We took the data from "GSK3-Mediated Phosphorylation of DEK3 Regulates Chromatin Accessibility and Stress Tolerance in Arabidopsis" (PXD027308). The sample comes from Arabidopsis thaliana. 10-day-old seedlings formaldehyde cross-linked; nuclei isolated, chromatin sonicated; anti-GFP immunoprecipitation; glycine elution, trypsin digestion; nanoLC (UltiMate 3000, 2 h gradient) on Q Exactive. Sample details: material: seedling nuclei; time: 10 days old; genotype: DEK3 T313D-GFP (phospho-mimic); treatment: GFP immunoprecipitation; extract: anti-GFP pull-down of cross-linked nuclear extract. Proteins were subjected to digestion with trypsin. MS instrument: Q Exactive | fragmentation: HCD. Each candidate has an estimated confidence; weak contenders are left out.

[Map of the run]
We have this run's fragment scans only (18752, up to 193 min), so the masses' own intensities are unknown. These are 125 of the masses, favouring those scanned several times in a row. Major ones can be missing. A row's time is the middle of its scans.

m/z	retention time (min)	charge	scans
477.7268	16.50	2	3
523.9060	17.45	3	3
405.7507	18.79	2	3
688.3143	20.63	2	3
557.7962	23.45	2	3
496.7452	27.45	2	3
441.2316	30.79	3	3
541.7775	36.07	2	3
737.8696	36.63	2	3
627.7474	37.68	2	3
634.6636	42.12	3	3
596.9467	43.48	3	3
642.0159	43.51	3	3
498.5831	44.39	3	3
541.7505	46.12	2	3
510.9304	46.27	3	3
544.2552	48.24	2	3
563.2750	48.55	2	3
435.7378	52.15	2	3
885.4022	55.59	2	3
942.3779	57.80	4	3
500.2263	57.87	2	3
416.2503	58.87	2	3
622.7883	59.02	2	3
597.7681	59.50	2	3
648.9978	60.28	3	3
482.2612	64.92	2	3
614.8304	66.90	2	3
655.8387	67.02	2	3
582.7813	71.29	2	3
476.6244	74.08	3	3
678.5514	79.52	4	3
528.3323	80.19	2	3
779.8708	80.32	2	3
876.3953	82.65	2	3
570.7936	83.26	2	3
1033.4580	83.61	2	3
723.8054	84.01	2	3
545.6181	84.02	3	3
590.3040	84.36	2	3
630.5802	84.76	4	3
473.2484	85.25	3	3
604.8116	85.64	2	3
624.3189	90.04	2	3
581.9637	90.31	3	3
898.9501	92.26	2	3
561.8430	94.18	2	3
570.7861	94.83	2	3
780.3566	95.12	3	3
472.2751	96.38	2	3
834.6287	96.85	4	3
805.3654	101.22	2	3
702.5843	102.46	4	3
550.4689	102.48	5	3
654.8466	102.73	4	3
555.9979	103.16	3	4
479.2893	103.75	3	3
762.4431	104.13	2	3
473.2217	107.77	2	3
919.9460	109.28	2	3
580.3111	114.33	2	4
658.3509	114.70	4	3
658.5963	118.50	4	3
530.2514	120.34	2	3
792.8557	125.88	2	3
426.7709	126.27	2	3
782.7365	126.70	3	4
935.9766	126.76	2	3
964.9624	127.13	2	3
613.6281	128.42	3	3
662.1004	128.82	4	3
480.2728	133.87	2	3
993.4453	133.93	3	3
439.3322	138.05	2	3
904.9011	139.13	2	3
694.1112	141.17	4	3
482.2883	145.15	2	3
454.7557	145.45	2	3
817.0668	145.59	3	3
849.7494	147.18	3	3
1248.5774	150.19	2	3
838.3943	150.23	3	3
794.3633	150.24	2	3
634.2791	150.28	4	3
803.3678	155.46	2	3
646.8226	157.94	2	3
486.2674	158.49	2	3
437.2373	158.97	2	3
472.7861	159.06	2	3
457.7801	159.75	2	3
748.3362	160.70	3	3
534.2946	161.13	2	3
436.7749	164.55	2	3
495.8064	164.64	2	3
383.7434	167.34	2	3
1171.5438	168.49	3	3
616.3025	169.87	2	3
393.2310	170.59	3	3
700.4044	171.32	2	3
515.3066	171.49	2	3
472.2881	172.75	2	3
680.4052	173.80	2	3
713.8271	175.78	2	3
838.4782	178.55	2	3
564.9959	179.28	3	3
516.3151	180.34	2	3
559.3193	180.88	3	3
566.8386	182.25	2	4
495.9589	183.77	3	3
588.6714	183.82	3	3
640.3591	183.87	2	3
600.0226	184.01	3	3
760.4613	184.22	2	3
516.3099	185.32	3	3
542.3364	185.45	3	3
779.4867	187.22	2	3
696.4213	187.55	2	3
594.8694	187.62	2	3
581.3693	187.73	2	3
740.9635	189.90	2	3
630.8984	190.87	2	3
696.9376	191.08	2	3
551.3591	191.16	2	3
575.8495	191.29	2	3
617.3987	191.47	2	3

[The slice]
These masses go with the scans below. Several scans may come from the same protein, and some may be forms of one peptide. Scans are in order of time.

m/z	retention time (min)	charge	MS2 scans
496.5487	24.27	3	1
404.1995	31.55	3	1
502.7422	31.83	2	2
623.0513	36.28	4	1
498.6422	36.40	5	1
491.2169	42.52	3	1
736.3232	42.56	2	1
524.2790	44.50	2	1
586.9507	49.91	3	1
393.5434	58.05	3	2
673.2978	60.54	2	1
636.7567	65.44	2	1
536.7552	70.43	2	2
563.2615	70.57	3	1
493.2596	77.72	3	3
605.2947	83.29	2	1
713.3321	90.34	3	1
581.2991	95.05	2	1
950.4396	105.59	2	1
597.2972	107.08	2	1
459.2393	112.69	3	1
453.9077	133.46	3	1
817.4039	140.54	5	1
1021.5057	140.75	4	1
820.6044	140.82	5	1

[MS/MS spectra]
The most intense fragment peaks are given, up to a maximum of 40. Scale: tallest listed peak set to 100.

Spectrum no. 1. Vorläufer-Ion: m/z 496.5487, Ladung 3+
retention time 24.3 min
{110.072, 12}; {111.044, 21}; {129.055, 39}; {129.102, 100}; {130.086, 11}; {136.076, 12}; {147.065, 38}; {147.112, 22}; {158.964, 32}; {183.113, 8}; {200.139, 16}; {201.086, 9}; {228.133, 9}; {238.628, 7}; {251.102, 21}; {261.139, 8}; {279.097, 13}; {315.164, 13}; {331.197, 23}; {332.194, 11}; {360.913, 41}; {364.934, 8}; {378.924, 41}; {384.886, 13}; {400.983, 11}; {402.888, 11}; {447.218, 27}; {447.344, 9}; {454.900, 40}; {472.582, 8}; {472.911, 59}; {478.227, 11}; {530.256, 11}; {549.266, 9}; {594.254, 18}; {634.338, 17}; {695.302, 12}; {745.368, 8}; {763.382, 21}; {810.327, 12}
Annotation: 147.112 -> y1, 332.194 -> y3, 447.218 -> y4, 594.254 -> y5, 695.302 -> y6, 810.327 -> y7, 200.139 -> b2, 315.164 -> b3, 478.227 -> b4, 549.266 -> b5, 129.102 -> y1-H2O, 130.086 -> y1-NH3, 530.256 -> y5-CH4SO, 183.113 -> b2-NH3, 136.076 -> imm(Y)
Candidate peptides: {"AKDYAEDTM(+15.99)DNAK": 0.99}
From: Uncharacterized protein (At4g21020, A0A654FRA3)

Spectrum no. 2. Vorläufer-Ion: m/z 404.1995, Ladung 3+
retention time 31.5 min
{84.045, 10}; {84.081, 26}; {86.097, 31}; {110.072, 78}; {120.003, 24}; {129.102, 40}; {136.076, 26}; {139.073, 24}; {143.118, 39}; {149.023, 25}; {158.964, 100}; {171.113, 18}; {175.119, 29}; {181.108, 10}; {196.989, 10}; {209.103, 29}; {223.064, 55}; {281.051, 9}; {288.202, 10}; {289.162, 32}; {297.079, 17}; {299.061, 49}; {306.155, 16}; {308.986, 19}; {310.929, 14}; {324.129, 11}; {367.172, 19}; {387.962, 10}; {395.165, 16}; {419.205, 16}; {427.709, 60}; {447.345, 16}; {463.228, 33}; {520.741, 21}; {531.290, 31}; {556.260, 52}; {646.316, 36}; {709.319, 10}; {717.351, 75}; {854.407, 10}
Annotation: 175.119 -> y1, 289.162 -> y2, 531.290 -> y4, 646.316 -> y5, 717.351 -> y6, 854.407 -> y7, 427.709 -> y7^2, 463.228 -> y8^2, 520.741 -> y9^2, 556.260 -> y10^2, 171.113 -> b2, 143.118 -> a2, 181.108 -> AH-CO internal, 209.103 -> AH internal, 324.129 -> DAH internal, 395.165 -> ADAH internal, 84.045 -> imm(E-H2O), 86.097 -> imm(L/I), 110.072 -> imm(H)
Candidate peptides: {"VADAHADLENR": 0.99}
From: Probable quinone oxidoreductase (At5g61510, A0A5S9YGR8)

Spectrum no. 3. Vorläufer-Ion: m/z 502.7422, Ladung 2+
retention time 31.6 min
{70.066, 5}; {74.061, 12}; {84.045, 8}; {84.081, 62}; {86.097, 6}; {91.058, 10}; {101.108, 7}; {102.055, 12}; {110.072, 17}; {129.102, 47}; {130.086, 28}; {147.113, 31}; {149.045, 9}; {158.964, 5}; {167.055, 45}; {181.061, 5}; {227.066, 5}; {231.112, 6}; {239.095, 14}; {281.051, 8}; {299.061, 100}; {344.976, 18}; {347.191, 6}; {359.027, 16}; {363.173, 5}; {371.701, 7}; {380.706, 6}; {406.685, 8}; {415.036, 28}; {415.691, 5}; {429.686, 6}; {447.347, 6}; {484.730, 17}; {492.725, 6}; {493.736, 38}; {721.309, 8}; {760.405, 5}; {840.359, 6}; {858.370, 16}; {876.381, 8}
Annotation: none
Candidate peptides: not identified

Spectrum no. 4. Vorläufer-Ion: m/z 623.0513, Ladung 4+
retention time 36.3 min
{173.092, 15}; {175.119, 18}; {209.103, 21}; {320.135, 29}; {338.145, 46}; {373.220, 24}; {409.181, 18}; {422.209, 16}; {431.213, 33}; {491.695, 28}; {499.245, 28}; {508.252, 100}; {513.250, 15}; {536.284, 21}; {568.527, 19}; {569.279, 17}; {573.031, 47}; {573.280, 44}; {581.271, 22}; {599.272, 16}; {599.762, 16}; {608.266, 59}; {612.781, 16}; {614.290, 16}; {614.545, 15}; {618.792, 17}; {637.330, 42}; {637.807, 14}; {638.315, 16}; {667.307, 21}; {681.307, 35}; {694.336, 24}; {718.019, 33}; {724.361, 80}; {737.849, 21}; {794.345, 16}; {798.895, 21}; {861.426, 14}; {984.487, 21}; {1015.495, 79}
Annotation: 175.119 -> y1, 373.220 -> y3, 536.284 -> y4, 637.330 -> y5, 724.361 -> y6, 861.426 -> y7, 431.213 -> y7^2, 1015.495 -> y9, 508.252 -> y9^2, 798.895 -> y14^2, 694.336 -> y19^3, 718.019 -> y20^3, 573.031 -> y21^4, 338.145 -> b3, 409.181 -> b4, 794.345 -> b8, 612.781 -> b12^2, 681.307 -> b13^2, 737.849 -> b14^2, 422.209 -> y7-H2O^2, 499.245 -> y9-H2O^2, 320.135 -> b3-H2O, 173.092 -> a2, 618.792 -> p-NH3^4, 209.103 -> HA internal, 573.280 -> y21^4+i
Candidate peptides: {"AEHAADAQVHGHHLPGHSTYPTR": 0.99}
From: Late embryogenesis abundant protein 18 (LEA18, Q96273)

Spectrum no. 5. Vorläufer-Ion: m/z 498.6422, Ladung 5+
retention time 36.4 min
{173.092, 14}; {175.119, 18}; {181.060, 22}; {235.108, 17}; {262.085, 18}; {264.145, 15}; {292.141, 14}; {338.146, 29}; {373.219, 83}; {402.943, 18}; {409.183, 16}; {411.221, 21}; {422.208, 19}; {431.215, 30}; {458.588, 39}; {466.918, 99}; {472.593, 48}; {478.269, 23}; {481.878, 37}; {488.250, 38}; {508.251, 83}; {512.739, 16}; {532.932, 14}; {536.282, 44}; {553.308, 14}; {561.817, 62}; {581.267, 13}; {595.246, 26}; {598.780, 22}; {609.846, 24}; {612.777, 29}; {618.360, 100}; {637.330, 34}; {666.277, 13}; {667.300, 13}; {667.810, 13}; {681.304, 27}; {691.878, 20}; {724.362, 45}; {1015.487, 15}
Same neutral mass as scan 4, at another charge and at about the same time. Recurring here: that scan's y1, y3, y4, y5, y6, y7^2, y9 and y9^2.
Annotation: 175.119 -> y1, 373.219 -> y3, 536.282 -> y4, 637.330 -> y5, 724.362 -> y6, 431.215 -> y7^2, 1015.487 -> y9, 508.251 -> y9^2, 532.932 -> y14^3, 338.146 -> b3, 409.183 -> b4, 595.246 -> b6, 666.277 -> b7, 612.777 -> b12^2, 681.304 -> b13^2, 422.208 -> y7-H2O^2, 173.092 -> a2, 292.141 -> PGH internal
Candidate peptides: {"AEHAADAQVHGHHLPGHSTYPTR": 0.99}
From: Late embryogenesis abundant protein 18 (LEA18, Q96273)

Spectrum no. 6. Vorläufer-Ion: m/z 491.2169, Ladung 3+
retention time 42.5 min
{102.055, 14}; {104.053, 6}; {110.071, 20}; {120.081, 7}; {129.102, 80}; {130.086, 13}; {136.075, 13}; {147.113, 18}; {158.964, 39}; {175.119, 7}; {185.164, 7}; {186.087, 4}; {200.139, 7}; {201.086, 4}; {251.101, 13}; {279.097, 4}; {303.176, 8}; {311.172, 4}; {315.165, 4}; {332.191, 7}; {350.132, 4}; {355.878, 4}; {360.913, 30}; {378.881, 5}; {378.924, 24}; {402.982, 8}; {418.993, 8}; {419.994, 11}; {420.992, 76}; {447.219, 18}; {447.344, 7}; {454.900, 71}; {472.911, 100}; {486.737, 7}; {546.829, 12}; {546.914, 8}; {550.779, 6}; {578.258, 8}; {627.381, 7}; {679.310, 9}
Against scan 1, the neutral mass is about 16.00 Da lighter. Shared peaks include scan 1's b2, b3, y1, y3 and y4. Moved by the same mass: that scan's y5 to 578.258, y6 to 679.310.
Annotation: 147.113 -> y1, 332.191 -> y3, 447.219 -> y4, 578.258 -> y5, 679.310 -> y6, 200.139 -> b2, 315.165 -> b3, 129.102 -> y1-H2O, 130.086 -> y1-NH3, 102.055 -> imm(E), 104.053 -> imm(M), 136.075 -> imm(Y)
Candidate peptides: {"AKDYAEDTMDNAK": 0.90}
From: Uncharacterized protein (At4g21020, A0A654FRA3)

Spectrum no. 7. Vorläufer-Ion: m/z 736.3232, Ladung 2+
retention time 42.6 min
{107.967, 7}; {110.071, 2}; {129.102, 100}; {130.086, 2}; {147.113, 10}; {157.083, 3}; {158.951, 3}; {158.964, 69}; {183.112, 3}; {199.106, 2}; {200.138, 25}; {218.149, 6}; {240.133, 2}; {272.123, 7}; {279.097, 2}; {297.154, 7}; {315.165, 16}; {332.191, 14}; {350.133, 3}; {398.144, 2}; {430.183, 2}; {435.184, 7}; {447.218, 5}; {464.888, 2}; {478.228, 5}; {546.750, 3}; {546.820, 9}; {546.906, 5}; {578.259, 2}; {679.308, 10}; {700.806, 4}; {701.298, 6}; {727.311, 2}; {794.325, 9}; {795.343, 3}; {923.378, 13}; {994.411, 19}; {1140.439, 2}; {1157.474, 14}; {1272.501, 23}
The same neutral mass as scan 6, at another charge and at about the same time. Recurring here: that scan's b2, b3, y1, y3, y4, y5 and y6.
Annotation: 147.113 -> y1, 218.149 -> y2, 332.191 -> y3, 447.218 -> y4, 578.259 -> y5, 679.308 -> y6, 794.325 -> y7, 923.378 -> y8, 994.411 -> y9, 1157.474 -> y10, 1272.501 -> y11, 700.806 -> y12^2, 200.138 -> b2, 315.165 -> b3, 478.228 -> b4, 1140.439 -> b10, 129.102 -> y1-H2O, 130.086 -> y1-NH3, 183.112 -> b2-NH3, 297.154 -> b3-H2O, 727.311 -> p-H2O^2, 279.097 -> DY internal, 350.133 -> DYA internal
Candidate peptides: {"AKDYAEDTMDNAK": 0.99}
From: Uncharacterized protein (At4g21020, A0A654FRA3)

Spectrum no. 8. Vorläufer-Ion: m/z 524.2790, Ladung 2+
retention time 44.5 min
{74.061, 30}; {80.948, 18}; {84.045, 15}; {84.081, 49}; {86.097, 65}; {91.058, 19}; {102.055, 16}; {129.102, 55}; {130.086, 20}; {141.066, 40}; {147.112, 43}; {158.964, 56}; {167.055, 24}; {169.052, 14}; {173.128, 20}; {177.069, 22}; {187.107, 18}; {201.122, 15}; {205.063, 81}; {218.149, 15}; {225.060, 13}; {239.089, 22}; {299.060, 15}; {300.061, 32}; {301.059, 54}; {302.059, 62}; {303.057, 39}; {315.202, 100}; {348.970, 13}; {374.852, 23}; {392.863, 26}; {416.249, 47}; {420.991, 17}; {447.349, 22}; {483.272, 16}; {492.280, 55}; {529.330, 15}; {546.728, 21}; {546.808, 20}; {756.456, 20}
Annotation: 147.112 -> y1, 218.149 -> y2, 315.202 -> y3, 416.249 -> y4, 529.330 -> y5, 756.456 -> y8, 205.063 -> b2, 129.102 -> y1-H2O, 130.086 -> y1-NH3, 201.122 -> y2-NH3, 141.066 -> b2-CH4SO, 177.069 -> a2, 492.280 -> p-CH4SO^2, 74.061 -> imm(T), 84.081 -> imm(K-NH3), 86.097 -> imm(L/I)
Candidate peptides: {"M(+15.99)GSGGLITPAK": 0.99}
From: Probable nucleolar protein 5-2 (NOP5-2, Q9MAB3)

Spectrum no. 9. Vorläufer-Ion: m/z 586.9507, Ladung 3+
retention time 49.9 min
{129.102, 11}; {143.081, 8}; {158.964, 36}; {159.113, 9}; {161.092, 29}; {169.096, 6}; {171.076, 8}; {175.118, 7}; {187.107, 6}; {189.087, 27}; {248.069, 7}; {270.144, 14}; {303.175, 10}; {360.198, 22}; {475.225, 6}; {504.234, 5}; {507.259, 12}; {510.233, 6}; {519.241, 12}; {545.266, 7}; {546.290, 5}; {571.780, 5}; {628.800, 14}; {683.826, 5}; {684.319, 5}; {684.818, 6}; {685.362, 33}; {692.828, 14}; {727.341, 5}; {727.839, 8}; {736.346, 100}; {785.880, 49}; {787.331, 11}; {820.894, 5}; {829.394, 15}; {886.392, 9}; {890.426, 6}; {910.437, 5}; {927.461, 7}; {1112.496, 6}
Annotation: 175.118 -> y1, 360.198 -> y3, 475.225 -> y4, 685.362 -> y6, 507.259 -> y9^2, 571.780 -> y10^2, 628.800 -> y11^2, 692.828 -> y12^2, 736.346 -> y13^2, 785.880 -> y14^2, 829.394 -> y15^2, 189.087 -> b2, 683.826 -> y12-H2O^2, 684.319 -> y12-NH3^2, 727.341 -> y13-H2O^2, 727.839 -> y13-NH3^2, 171.076 -> b2-H2O, 270.144 -> b3-H2O, 161.092 -> a2, 159.113 -> SV-CO internal, 169.096 -> SV-H2O internal, 187.107 -> SV internal, 684.818 -> y12-NH3^2+i
Candidate peptides: {"TSVSQNEGRDPLDNAR": 0.99}
From: Uncharacterized protein (At4g21020, A0A654FRA3)

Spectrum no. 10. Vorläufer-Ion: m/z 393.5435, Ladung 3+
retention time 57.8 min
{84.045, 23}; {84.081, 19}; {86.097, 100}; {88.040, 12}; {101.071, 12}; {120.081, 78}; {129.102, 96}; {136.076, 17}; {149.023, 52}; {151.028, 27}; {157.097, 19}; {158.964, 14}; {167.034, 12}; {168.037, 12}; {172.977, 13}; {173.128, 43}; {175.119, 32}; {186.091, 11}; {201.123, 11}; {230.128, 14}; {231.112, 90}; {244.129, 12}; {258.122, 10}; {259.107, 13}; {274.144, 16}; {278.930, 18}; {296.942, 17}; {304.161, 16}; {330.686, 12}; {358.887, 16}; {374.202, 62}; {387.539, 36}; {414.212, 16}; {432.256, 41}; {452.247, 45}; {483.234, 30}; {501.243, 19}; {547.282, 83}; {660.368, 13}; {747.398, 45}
Annotation: 175.119 -> y1, 304.161 -> y2, 432.256 -> y3, 547.282 -> y4, 274.144 -> y4^2, 660.368 -> y5, 330.686 -> y5^2, 747.398 -> y6, 374.202 -> y6^2, 452.247 -> y8^2, 258.122 -> b2-H2O, 259.107 -> b2-NH3, 414.212 -> b4-H2O, 501.243 -> b5-H2O, 101.071 -> a1, 387.539 -> p-H2O^3, 129.102 -> GV-CO internal, 157.097 -> GV internal, 173.128 -> SI-CO internal, 201.123 -> SI internal, 244.129 -> DK internal, 84.045 -> imm(E-H2O), 84.081 -> imm(K-NH3), 86.097 -> imm(L/I), 88.040 -> imm(D), 120.081 -> imm(F)
Candidate peptides: {"QFGVSIDKER": 0.99}
From: Oil body-associated protein 1A (OBAP1A, Q9ZVY7)

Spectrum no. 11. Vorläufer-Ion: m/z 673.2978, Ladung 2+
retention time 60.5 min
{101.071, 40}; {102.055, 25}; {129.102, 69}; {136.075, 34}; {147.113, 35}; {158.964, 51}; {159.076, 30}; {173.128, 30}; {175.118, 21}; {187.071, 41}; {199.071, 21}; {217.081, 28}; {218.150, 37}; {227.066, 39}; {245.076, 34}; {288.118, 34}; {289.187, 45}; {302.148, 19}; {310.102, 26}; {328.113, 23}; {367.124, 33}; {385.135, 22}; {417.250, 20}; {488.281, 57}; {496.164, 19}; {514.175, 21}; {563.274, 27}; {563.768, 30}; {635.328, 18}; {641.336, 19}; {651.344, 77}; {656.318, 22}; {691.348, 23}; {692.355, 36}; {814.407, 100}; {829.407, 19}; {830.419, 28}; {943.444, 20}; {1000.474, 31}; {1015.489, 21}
Annotation: 147.113 -> y1, 218.150 -> y2, 289.187 -> y3, 417.250 -> y4, 488.281 -> y5, 651.344 -> y6, 814.407 -> y7, 943.444 -> y8, 1000.474 -> y9, 245.076 -> b2, 129.102 -> y1-H2O, 227.066 -> b2-H2O, 328.113 -> b3-H2O, 385.135 -> b4-H2O, 514.175 -> b5-H2O, 102.055 -> a1, 217.081 -> a2, 159.076 -> TG internal, 187.071 -> GE internal, 288.118 -> TGE internal, 101.071 -> imm(Q), 136.075 -> imm(Y)
Candidate peptides: {"EDTGEYYAQAAK": 0.99}
From: Uncharacterized protein (At4g21020, A0A654FRA3)

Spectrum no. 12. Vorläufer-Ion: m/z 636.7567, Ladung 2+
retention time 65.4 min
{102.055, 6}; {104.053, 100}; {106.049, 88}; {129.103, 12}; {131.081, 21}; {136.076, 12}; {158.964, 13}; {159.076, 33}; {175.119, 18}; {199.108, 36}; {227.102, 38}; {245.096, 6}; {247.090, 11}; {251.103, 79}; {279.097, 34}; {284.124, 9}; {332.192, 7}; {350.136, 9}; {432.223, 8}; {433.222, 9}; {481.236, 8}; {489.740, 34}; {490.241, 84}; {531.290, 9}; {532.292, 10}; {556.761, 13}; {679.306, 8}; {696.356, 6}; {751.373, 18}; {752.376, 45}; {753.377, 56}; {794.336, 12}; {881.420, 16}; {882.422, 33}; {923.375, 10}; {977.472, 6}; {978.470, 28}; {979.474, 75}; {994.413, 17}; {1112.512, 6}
Relative to scan 7, this peptide measures about 199.13 Da lighter. Recurring here: that scan's y3, y6, y7, y8 and y9. Shifted by that mass: scan 7's b4 to 279.097 (b2 here).
Annotation: 332.192 -> y3, 679.306 -> y6, 794.336 -> y7, 923.375 -> y8, 994.413 -> y9, 279.097 -> b2, 350.136 -> b3, 129.103 -> y1-H2O, 251.103 -> a2, 102.055 -> imm(E), 104.053 -> imm(M), 136.076 -> imm(Y)
Candidate peptides: {"DYAEDTMDNAK": 0.99}
From: Uncharacterized protein (At4g21020, A0A654FRA3)

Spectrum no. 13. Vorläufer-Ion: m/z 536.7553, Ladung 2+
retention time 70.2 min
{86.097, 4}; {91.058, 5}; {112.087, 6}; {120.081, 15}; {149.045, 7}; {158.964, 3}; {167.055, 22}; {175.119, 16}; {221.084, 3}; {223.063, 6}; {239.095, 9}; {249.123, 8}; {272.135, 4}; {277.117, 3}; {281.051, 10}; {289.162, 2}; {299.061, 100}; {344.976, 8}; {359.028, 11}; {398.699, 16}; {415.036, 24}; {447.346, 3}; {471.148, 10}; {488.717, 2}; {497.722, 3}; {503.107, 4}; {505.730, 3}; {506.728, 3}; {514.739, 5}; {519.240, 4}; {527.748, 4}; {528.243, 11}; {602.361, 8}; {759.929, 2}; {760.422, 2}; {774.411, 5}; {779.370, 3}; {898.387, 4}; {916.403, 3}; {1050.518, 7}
Annotation: 175.119 -> y1, 289.162 -> y2, 602.361 -> y5, 774.411 -> y7, 471.148 -> b4, 898.387 -> b8, 272.135 -> y2-NH3, 527.748 -> p-H2O^2, 528.243 -> p-NH3^2, 86.097 -> imm(L/I), 112.087 -> imm(R-NH3), 120.081 -> imm(F)
Candidate peptides: {"FEGDTLVNR + a sodium ion in place of a proton (+21.982 Da) (site open)": 0.90}
From: Green fluorescent protein (GFP, P42212, Aequorea victoria)

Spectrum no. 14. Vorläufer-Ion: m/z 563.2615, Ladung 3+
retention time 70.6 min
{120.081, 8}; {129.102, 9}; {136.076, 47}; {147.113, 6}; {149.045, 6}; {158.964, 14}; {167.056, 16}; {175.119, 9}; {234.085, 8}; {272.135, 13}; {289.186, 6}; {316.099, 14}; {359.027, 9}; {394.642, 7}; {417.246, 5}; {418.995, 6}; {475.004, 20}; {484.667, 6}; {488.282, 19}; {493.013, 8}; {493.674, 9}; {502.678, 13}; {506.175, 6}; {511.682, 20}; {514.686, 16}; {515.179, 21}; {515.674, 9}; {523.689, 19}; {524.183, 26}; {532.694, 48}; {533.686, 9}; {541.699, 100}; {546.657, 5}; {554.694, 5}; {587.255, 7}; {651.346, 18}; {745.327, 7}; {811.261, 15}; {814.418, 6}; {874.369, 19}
Against scan 11, this peptide measures about 342.18 Da heavier. The peaks in common include that scan's y1, y3, y4, y5 and y6. Moved by the same mass: that scan's b2 to 587.255 (b4 here).
Annotation: 147.113 -> y1, 289.186 -> y3, 417.246 -> y4, 488.282 -> y5, 651.346 -> y6, 587.255 -> b4, 745.327 -> b6, 874.369 -> b7, 129.102 -> y1-H2O, 136.076 -> imm(Y)
Candidate peptides: {"WREDTGEYYAQAAK": 0.99}
From: Uncharacterized protein (At4g21020, A0A654FRA3)

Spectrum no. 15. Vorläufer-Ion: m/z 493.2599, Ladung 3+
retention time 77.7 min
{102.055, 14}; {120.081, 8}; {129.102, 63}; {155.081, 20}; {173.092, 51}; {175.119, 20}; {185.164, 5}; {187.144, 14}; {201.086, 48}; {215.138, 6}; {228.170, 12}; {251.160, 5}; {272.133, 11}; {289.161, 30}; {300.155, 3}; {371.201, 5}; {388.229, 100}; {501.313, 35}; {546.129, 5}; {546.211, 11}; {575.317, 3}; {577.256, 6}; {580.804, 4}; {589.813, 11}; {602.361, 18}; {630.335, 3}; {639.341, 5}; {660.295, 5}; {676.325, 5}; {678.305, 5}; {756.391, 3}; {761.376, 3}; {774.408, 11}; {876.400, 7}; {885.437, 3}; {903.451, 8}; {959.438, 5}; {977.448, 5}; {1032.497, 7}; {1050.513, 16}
Relative to scan 13, this peptide measures about 405.26 Da heavier. Recurring here: that scan's y1, y2, y5 and y7. Moved by the same mass: that scan's b4 to 876.400 (b8 here).
Annotation: 175.119 -> y1, 289.161 -> y2, 388.229 -> y3, 501.313 -> y4, 251.160 -> y4^2, 602.361 -> y5, 774.408 -> y7, 903.451 -> y8, 1050.513 -> y9, 589.813 -> y10^2, 639.341 -> y11^2, 201.086 -> b2, 300.155 -> b3, 575.317 -> b5, 761.376 -> b7, 876.400 -> b8, 977.448 -> b9, 272.133 -> y2-NH3, 371.201 -> y3-NH3, 756.391 -> y7-H2O, 885.437 -> y8-H2O, 580.804 -> y10-H2O^2, 630.335 -> y11-H2O^2, 959.438 -> b9-H2O, 173.092 -> a2, 187.144 -> TL-CO internal, 215.138 -> TL internal, 228.170 -> VK internal, 102.055 -> imm(E), 120.081 -> imm(F)
Candidate peptides: {"AEVKFEGDTLVNR": 0.99}
From: Green fluorescent protein (GFP, P42212, Aequorea victoria)

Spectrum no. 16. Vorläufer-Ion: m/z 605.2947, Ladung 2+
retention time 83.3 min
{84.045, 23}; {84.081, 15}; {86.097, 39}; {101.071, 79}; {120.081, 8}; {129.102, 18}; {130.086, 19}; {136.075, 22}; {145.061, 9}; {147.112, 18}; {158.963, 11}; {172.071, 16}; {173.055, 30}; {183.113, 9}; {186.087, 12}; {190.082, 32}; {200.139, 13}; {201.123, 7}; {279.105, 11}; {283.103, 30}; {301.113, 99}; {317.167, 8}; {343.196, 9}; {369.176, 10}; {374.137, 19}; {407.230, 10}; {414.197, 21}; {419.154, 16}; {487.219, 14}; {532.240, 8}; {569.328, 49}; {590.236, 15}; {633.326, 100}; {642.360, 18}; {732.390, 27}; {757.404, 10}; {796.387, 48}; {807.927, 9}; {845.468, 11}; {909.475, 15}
Annotation: 147.112 -> y1, 407.230 -> y3, 633.326 -> y5, 317.167 -> y5^2, 796.387 -> y6, 909.475 -> y7, 173.055 -> b2, 301.113 -> b3, 414.197 -> b4, 129.102 -> y1-H2O, 130.086 -> y1-NH3, 569.328 -> y5-CH4SO, 732.390 -> y6-CH4SO, 283.103 -> b3-H2O, 145.061 -> a2, 186.087 -> GQ internal, 374.137 -> PEM(+15.99) internal, 487.219 -> PEM(+15.99)I internal, 84.045 -> imm(E-H2O), 84.081 -> imm(K-NH3), 86.097 -> imm(L/I), 101.071 -> imm(Q), 136.075 -> imm(Y)
Candidate peptides: {"DGQLYPEM(+15.99)IK": 0.99}
From: Oil body-associated protein 1A (OBAP1A, Q9ZVY7)

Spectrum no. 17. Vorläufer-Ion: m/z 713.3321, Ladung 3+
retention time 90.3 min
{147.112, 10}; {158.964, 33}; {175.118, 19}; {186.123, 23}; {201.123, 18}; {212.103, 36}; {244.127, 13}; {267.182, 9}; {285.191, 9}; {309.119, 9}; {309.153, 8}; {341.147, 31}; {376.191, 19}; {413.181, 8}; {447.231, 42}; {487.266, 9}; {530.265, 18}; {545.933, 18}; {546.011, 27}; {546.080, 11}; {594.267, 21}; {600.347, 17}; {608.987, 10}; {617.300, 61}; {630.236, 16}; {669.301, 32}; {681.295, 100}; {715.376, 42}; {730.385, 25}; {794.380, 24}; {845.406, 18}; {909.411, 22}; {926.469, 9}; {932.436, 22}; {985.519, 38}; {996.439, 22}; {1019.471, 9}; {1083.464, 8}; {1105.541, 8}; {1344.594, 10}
Annotation: 175.118 -> y1, 376.191 -> y3, 447.231 -> y4, 594.267 -> y5, 681.295 -> y6, 341.147 -> y6^2, 794.380 -> y7, 909.411 -> y8, 996.439 -> y9, 1083.464 -> y10, 186.123 -> b2, 285.191 -> b3, 487.266 -> b4, 600.347 -> b5, 715.376 -> b6, 926.469 -> b8, 1344.594 -> b12, 530.265 -> y5-CH4SO, 617.300 -> y6-CH4SO, 309.153 -> y6-CH4SO^2, 730.385 -> y7-CH4SO, 845.406 -> y8-CH4SO, 932.436 -> y9-CH4SO, 1019.471 -> y10-CH4SO, 267.182 -> b3-H2O, 201.123 -> IS internal, 212.103 -> PN internal, 630.236 -> PNESSD internal
Candidate peptides: {"GKVW(+15.99)LDPNESSDISM(+15.99)ANSR": 0.90}
From: Large ribosomal subunit protein eL19x (RPL19A, Q9SRX2)

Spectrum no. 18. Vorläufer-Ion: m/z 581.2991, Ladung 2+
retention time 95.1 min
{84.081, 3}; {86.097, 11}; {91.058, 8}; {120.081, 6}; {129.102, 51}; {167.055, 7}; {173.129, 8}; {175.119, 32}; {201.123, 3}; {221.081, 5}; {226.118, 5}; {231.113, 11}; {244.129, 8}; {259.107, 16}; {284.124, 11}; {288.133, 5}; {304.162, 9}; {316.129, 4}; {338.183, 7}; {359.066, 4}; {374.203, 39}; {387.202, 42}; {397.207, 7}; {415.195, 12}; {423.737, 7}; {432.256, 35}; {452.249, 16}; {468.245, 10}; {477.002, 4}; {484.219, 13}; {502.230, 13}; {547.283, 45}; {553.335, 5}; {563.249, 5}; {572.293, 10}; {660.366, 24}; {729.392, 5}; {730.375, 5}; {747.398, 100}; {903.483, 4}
Relative to scan 10, the neutral mass is about 17.03 Da lighter. Recurring here: scan 10's y1, y2, y3, y4, y5, y6, y6^2 and y8^2.
Annotation: 175.119 -> y1, 304.162 -> y2, 432.256 -> y3, 547.283 -> y4, 660.366 -> y5, 747.398 -> y6, 374.203 -> y6^2, 423.737 -> y7^2, 903.483 -> y8, 452.249 -> y8^2, 259.107 -> b2, 316.129 -> b3, 415.195 -> b4, 502.230 -> b5, 729.392 -> y6-H2O, 730.375 -> y6-NH3, 484.219 -> b5-H2O, 231.113 -> a2, 288.133 -> a3, 387.202 -> a4, 572.293 -> p-H2O^2, 173.129 -> SI-CO internal, 201.123 -> SI internal, 244.129 -> DK internal, 84.081 -> imm(K-NH3), 86.097 -> imm(L/I), 120.081 -> imm(F)
Candidate peptides: {"(-17.03)-QFGVSIDKER": 0.99}
From: Oil body-associated protein 1A (OBAP1A, Q9ZVY7)

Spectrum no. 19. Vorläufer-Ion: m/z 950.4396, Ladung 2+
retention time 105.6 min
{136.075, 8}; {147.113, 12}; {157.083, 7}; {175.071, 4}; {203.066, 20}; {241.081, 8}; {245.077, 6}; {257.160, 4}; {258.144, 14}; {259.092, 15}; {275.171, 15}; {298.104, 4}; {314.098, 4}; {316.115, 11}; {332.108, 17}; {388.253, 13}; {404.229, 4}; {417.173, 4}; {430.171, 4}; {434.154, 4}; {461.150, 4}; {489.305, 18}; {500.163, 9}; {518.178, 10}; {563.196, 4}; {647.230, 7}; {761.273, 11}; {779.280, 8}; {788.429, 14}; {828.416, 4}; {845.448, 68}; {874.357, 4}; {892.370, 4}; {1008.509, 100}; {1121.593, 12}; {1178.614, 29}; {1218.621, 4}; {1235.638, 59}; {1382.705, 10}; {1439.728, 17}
Annotation: 147.113 -> y1, 275.171 -> y2, 388.253 -> y3, 489.305 -> y4, 788.429 -> y7, 845.448 -> y8, 1008.509 -> y9, 1121.593 -> y10, 1178.614 -> y11, 1235.638 -> y12, 1382.705 -> y13, 1439.728 -> y14, 203.066 -> b2, 332.108 -> b3, 461.150 -> b4, 779.280 -> b8, 892.370 -> b9, 257.160 -> y2-H2O, 258.144 -> y2-NH3, 828.416 -> y8-NH3, 1218.621 -> y12-NH3, 314.098 -> b3-H2O, 500.163 -> b5-H2O, 647.230 -> b6-H2O, 761.273 -> b8-H2O, 874.357 -> b9-H2O, 175.071 -> a2, 241.081 -> EE-H2O internal, 245.077 -> DE internal, 259.092 -> EE internal, 298.104 -> EEG-H2O internal, 316.115 -> EEG internal, 136.075 -> imm(Y)
Candidate peptides: {"SDEEGFGGIYGGNQTLQK": 0.99}
From: AT5g66780/MUD21_2 (MUD21.2, Q9FL02)

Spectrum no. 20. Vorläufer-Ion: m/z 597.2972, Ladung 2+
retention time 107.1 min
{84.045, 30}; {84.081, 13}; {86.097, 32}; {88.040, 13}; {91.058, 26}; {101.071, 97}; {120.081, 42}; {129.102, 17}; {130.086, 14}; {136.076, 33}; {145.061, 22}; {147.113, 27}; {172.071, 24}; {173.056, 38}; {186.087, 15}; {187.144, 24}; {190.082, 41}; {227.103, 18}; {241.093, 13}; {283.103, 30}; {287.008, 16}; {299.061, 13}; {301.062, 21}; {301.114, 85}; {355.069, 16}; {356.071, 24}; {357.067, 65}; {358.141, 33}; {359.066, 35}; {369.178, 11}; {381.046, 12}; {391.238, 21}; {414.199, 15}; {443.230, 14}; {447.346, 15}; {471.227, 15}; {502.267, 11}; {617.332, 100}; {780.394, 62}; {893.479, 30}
Against scan 16, the neutral mass is about 16.00 Da lighter. Shared peaks include scan 16's b2, b3, b4 and y1. Shifted by that mass: scan 16's y3 to 391.238, y5 to 617.332, y6 to 780.394, y7 to 893.479.
Annotation: 147.113 -> y1, 391.238 -> y3, 617.332 -> y5, 780.394 -> y6, 893.479 -> y7, 173.056 -> b2, 301.114 -> b3, 414.199 -> b4, 129.102 -> y1-H2O, 130.086 -> y1-NH3, 502.267 -> y4-H2O, 283.103 -> b3-H2O, 88.040 -> a1, 145.061 -> a2, 186.087 -> GQ internal, 227.103 -> PE internal, 358.141 -> PEM internal, 471.227 -> PEMI internal, 84.045 -> imm(E-H2O), 84.081 -> imm(K-NH3), 86.097 -> imm(L/I), 101.071 -> imm(Q), 136.076 -> imm(Y)
Candidate peptides: {"DGQLYPEMIK": 0.99}
From: Oil body-associated protein 1A (OBAP1A, Q9ZVY7)

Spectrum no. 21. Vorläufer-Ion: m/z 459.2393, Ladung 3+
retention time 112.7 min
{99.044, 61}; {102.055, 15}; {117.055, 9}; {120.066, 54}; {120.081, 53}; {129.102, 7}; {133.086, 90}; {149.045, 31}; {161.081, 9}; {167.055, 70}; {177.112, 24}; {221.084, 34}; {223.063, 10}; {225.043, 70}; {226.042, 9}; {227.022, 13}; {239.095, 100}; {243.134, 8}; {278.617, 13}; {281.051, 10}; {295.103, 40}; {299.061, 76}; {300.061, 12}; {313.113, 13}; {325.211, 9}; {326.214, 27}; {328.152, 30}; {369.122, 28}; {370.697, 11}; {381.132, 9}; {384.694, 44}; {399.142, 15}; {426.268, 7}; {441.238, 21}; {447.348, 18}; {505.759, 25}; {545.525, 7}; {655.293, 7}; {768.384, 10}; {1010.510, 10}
Annotation: 120.066 -> y1, 278.617 -> b4^2, 655.293 -> b5, 328.152 -> b5^2, 768.384 -> b6, 384.694 -> b6^2, 441.238 -> b7^2, 1010.510 -> b8, 505.759 -> b8^2, 102.055 -> y1-H2O, 120.081 -> imm(F)
Candidate peptides: {"RDHM(+15.99)VLLEFVT": 0.95}
From: Green fluorescent protein (GFP, P42212, Aequorea victoria)

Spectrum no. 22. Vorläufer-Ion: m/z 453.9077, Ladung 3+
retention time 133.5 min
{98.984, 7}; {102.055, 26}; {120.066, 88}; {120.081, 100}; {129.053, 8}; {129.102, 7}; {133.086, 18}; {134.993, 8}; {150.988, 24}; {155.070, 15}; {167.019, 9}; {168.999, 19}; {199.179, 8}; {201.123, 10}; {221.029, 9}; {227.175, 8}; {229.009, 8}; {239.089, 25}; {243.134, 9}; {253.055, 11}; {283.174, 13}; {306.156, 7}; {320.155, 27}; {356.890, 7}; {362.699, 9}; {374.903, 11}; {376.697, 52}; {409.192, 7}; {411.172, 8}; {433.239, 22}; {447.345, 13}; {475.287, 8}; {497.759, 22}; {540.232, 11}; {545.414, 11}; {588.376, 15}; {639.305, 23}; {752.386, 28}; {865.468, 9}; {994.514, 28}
Compared with scan 21, this peptide measures about 15.99 Da lighter. Recurring here: scan 21's y1. Shifted by that mass, divided by the ion's charge: scan 21's b5 to 639.305, b5^2 to 320.155, b6 to 752.386, b6^2 to 376.697, b7^2 to 433.239.
Annotation: 120.066 -> y1, 409.192 -> b3, 540.232 -> b4, 639.305 -> b5, 320.155 -> b5^2, 752.386 -> b6, 376.697 -> b6^2, 865.468 -> b7, 433.239 -> b7^2, 994.514 -> b8, 497.759 -> b8^2, 102.055 -> y1-H2O, 201.123 -> y2-H2O, 199.179 -> LL-CO internal, 227.175 -> LL internal, 243.134 -> LE internal, 120.081 -> imm(F)
Candidate peptides: {"RDHMVLLEFVT": 0.99}
From: Green fluorescent protein (GFP, P42212, Aequorea victoria)

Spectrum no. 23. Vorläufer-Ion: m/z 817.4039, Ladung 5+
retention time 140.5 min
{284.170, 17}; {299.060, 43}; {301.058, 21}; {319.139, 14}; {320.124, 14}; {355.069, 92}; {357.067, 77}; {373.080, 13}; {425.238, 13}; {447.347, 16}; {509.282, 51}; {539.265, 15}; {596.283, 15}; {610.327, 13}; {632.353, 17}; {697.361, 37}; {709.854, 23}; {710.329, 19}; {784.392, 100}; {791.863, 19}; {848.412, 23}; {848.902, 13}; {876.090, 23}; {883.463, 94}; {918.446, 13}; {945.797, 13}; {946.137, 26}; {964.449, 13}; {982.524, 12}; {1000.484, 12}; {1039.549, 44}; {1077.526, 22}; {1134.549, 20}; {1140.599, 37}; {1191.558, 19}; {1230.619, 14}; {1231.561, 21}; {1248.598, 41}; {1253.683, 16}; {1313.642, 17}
Annotation: 284.170 -> y2, 509.282 -> y4, 610.327 -> y5, 697.361 -> y6, 784.392 -> y7, 883.463 -> y8, 982.524 -> y9, 1039.549 -> y10, 1140.599 -> y11, 1253.683 -> y12, 945.797 -> y26^3, 632.353 -> b6, 848.412 -> b8, 1077.526 -> b10, 539.265 -> b10^2, 1134.549 -> b11, 1248.598 -> b12, 1231.561 -> b12-NH3, 425.238 -> PIVD internal, 946.137 -> y26^3+i
Candidate peptides: {"GNPIHLTDTQGNPIVDLTDEHGNPMYLTGVVSSTPQHK": 0.90}
From: Probable dehydrin LEA (LEA, Q96261)

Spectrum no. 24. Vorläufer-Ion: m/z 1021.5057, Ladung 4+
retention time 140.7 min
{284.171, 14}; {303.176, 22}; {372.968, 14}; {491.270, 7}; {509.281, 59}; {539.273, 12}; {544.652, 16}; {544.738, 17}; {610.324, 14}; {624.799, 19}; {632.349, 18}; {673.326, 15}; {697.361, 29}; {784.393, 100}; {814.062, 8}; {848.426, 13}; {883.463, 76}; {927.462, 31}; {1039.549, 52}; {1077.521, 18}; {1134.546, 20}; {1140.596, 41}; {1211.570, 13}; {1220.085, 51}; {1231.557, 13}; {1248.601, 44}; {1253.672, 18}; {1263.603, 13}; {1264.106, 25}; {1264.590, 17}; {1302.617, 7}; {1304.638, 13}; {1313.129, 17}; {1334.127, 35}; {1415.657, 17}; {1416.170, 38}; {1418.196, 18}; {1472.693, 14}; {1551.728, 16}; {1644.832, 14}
The same neutral mass as scan 23, in a different charge state and at about the same time. The peaks in common include scan 23's y4, y5, y6, y7, y8, y10, y11 and y12.
Annotation: 284.171 -> y2, 509.281 -> y4, 610.324 -> y5, 697.361 -> y6, 784.393 -> y7, 883.463 -> y8, 1039.549 -> y10, 1140.596 -> y11, 1253.672 -> y12, 1644.832 -> y15, 1263.603 -> y23^2, 1313.129 -> y24^2, 1418.196 -> y26^2, 1304.638 -> y36^3, 632.349 -> b6, 848.426 -> b8, 1077.521 -> b10, 539.273 -> b10^2, 1134.546 -> b11, 1248.601 -> b12, 624.799 -> b12^2, 673.326 -> b13^2, 1220.085 -> b23^2, 1334.127 -> b25^2, 1415.657 -> b26^2, 491.270 -> y4-H2O, 1231.557 -> b12-NH3, 1211.570 -> b23-NH3^2, 1264.106 -> y23^2+i, 1416.170 -> b26^2+i
Candidate peptides: {"GNPIHLTDTQGNPIVDLTDEHGNPMYLTGVVSSTPQHK": 0.99}
From: Probable dehydrin LEA (LEA, Q96261)

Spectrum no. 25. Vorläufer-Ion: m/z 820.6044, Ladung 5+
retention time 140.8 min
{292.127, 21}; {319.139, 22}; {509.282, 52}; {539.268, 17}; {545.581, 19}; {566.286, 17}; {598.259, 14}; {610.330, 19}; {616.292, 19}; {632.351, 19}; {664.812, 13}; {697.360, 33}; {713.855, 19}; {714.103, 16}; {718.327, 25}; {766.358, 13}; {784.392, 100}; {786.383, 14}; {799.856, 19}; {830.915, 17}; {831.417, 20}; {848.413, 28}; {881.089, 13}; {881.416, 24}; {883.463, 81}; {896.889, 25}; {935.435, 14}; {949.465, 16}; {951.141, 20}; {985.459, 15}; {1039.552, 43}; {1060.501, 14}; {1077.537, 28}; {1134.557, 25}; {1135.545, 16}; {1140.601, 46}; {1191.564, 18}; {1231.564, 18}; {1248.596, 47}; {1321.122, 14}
Relative to scan 24, this peptide measures about 15.99 Da heavier. Recurring here: scan 24's b12, y4, y5, y6, y7, y8, y10 and y11. Moved by the same mass, divided by the ion's charge: scan 24's y24^2 to 1321.122.
Annotation: 509.282 -> y4, 610.330 -> y5, 697.360 -> y6, 784.392 -> y7, 883.463 -> y8, 1039.552 -> y10, 1140.601 -> y11, 830.915 -> y15^2, 1321.122 -> y24^2, 881.089 -> y24^3, 951.141 -> y26^3, 786.383 -> y36^5, 632.351 -> b6, 949.465 -> b9, 1077.537 -> b10, 539.268 -> b10^2, 1134.557 -> b11, 1248.596 -> b12, 1060.501 -> b10-NH3, 1231.564 -> b12-NH3, 616.292 -> b12-NH3^2, 664.812 -> b13-NH3^2, 831.417 -> y15^2+i, 881.416 -> y24^3+i
Candidate peptides: {"GNPIHLTDTQGNPIVDLTDEHGNPM(+15.99)YLTGVVSSTPQHK": 0.90}
From: Probable dehydrin LEA (LEA, Q96261)

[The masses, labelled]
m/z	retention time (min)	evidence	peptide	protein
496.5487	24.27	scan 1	AKDYAEDTM(+15.99)DNAK	Uncharacterized protein (A0A654FRA3)
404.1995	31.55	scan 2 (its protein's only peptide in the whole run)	VADAHADLENR	Probable quinone oxidoreductase (A0A5S9YGR8) (rests on one peptide)
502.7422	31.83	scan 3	unknown	-
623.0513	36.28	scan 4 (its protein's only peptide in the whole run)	AEHAADAQVHGHHLPGHSTYPTR	LEA18 (rests on one peptide)
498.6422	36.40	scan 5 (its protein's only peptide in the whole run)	AEHAADAQVHGHHLPGHSTYPTR	LEA18 (rests on one peptide)
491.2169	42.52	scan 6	AKDYAEDTMDNAK	Uncharacterized protein (A0A654FRA3)
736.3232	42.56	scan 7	AKDYAEDTMDNAK	Uncharacterized protein (A0A654FRA3)
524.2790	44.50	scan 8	M(+15.99)GSGGLITPAK	NOP5-2
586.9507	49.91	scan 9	TSVSQNEGRDPLDNAR	Uncharacterized protein (A0A654FRA3)
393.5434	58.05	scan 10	QFGVSIDKER	OBAP1A
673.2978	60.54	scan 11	EDTGEYYAQAAK	Uncharacterized protein (A0A654FRA3)
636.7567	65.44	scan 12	DYAEDTMDNAK	Uncharacterized protein (A0A654FRA3)
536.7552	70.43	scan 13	FEGDTLVNR with a sodium ion in place of a proton (+21.982 Da) (unlocalised)	GFP
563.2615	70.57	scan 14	WREDTGEYYAQAAK	Uncharacterized protein (A0A654FRA3)
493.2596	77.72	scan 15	AEVKFEGDTLVNR	GFP
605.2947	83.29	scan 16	DGQLYPEM(+15.99)IK	OBAP1A
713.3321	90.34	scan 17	GKVW(+15.99)LDPNESSDISM(+15.99)ANSR	RPL19A
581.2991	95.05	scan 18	(-17.03)-QFGVSIDKER	OBAP1A
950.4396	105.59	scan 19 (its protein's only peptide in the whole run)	SDEEGFGGIYGGNQTLQK	MUD21.2 (rests on one peptide)
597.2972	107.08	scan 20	DGQLYPEMIK	OBAP1A
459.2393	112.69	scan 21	RDHM(+15.99)VLLEFVT	GFP
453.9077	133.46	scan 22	RDHMVLLEFVT	GFP
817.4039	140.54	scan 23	GNPIHLTDTQGNPIVDLTDEHGNPMYLTGVVSSTPQHK	LEA
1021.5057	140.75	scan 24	GNPIHLTDTQGNPIVDLTDEHGNPMYLTGVVSSTPQHK	LEA
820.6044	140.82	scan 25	GNPIHLTDTQGNPIVDLTDEHGNPM(+15.99)YLTGVVSSTPQHK	LEA

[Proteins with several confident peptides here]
- Scans 1, 6, 7, 9, 11, 12 and 14: 5 peptides of Uncharacterized protein (At4g21020, A0A654FRA3). These scans cover residues 41-56, 69-82 and 154-166 of its 266 residues.
- Scans 10, 16, 18 and 20: 2 peptides of Oil body-associated protein 1A (OBAP1A, Q9ZVY7). These scans cover residues 174-183 and 188-197 of its 241 residues.
- Scans 13, 15, 21 and 22: 3 peptides of Green fluorescent protein (GFP, P42212, Aequorea victoria). These scans cover residues 110-122 and 215-225 of its 238 residues.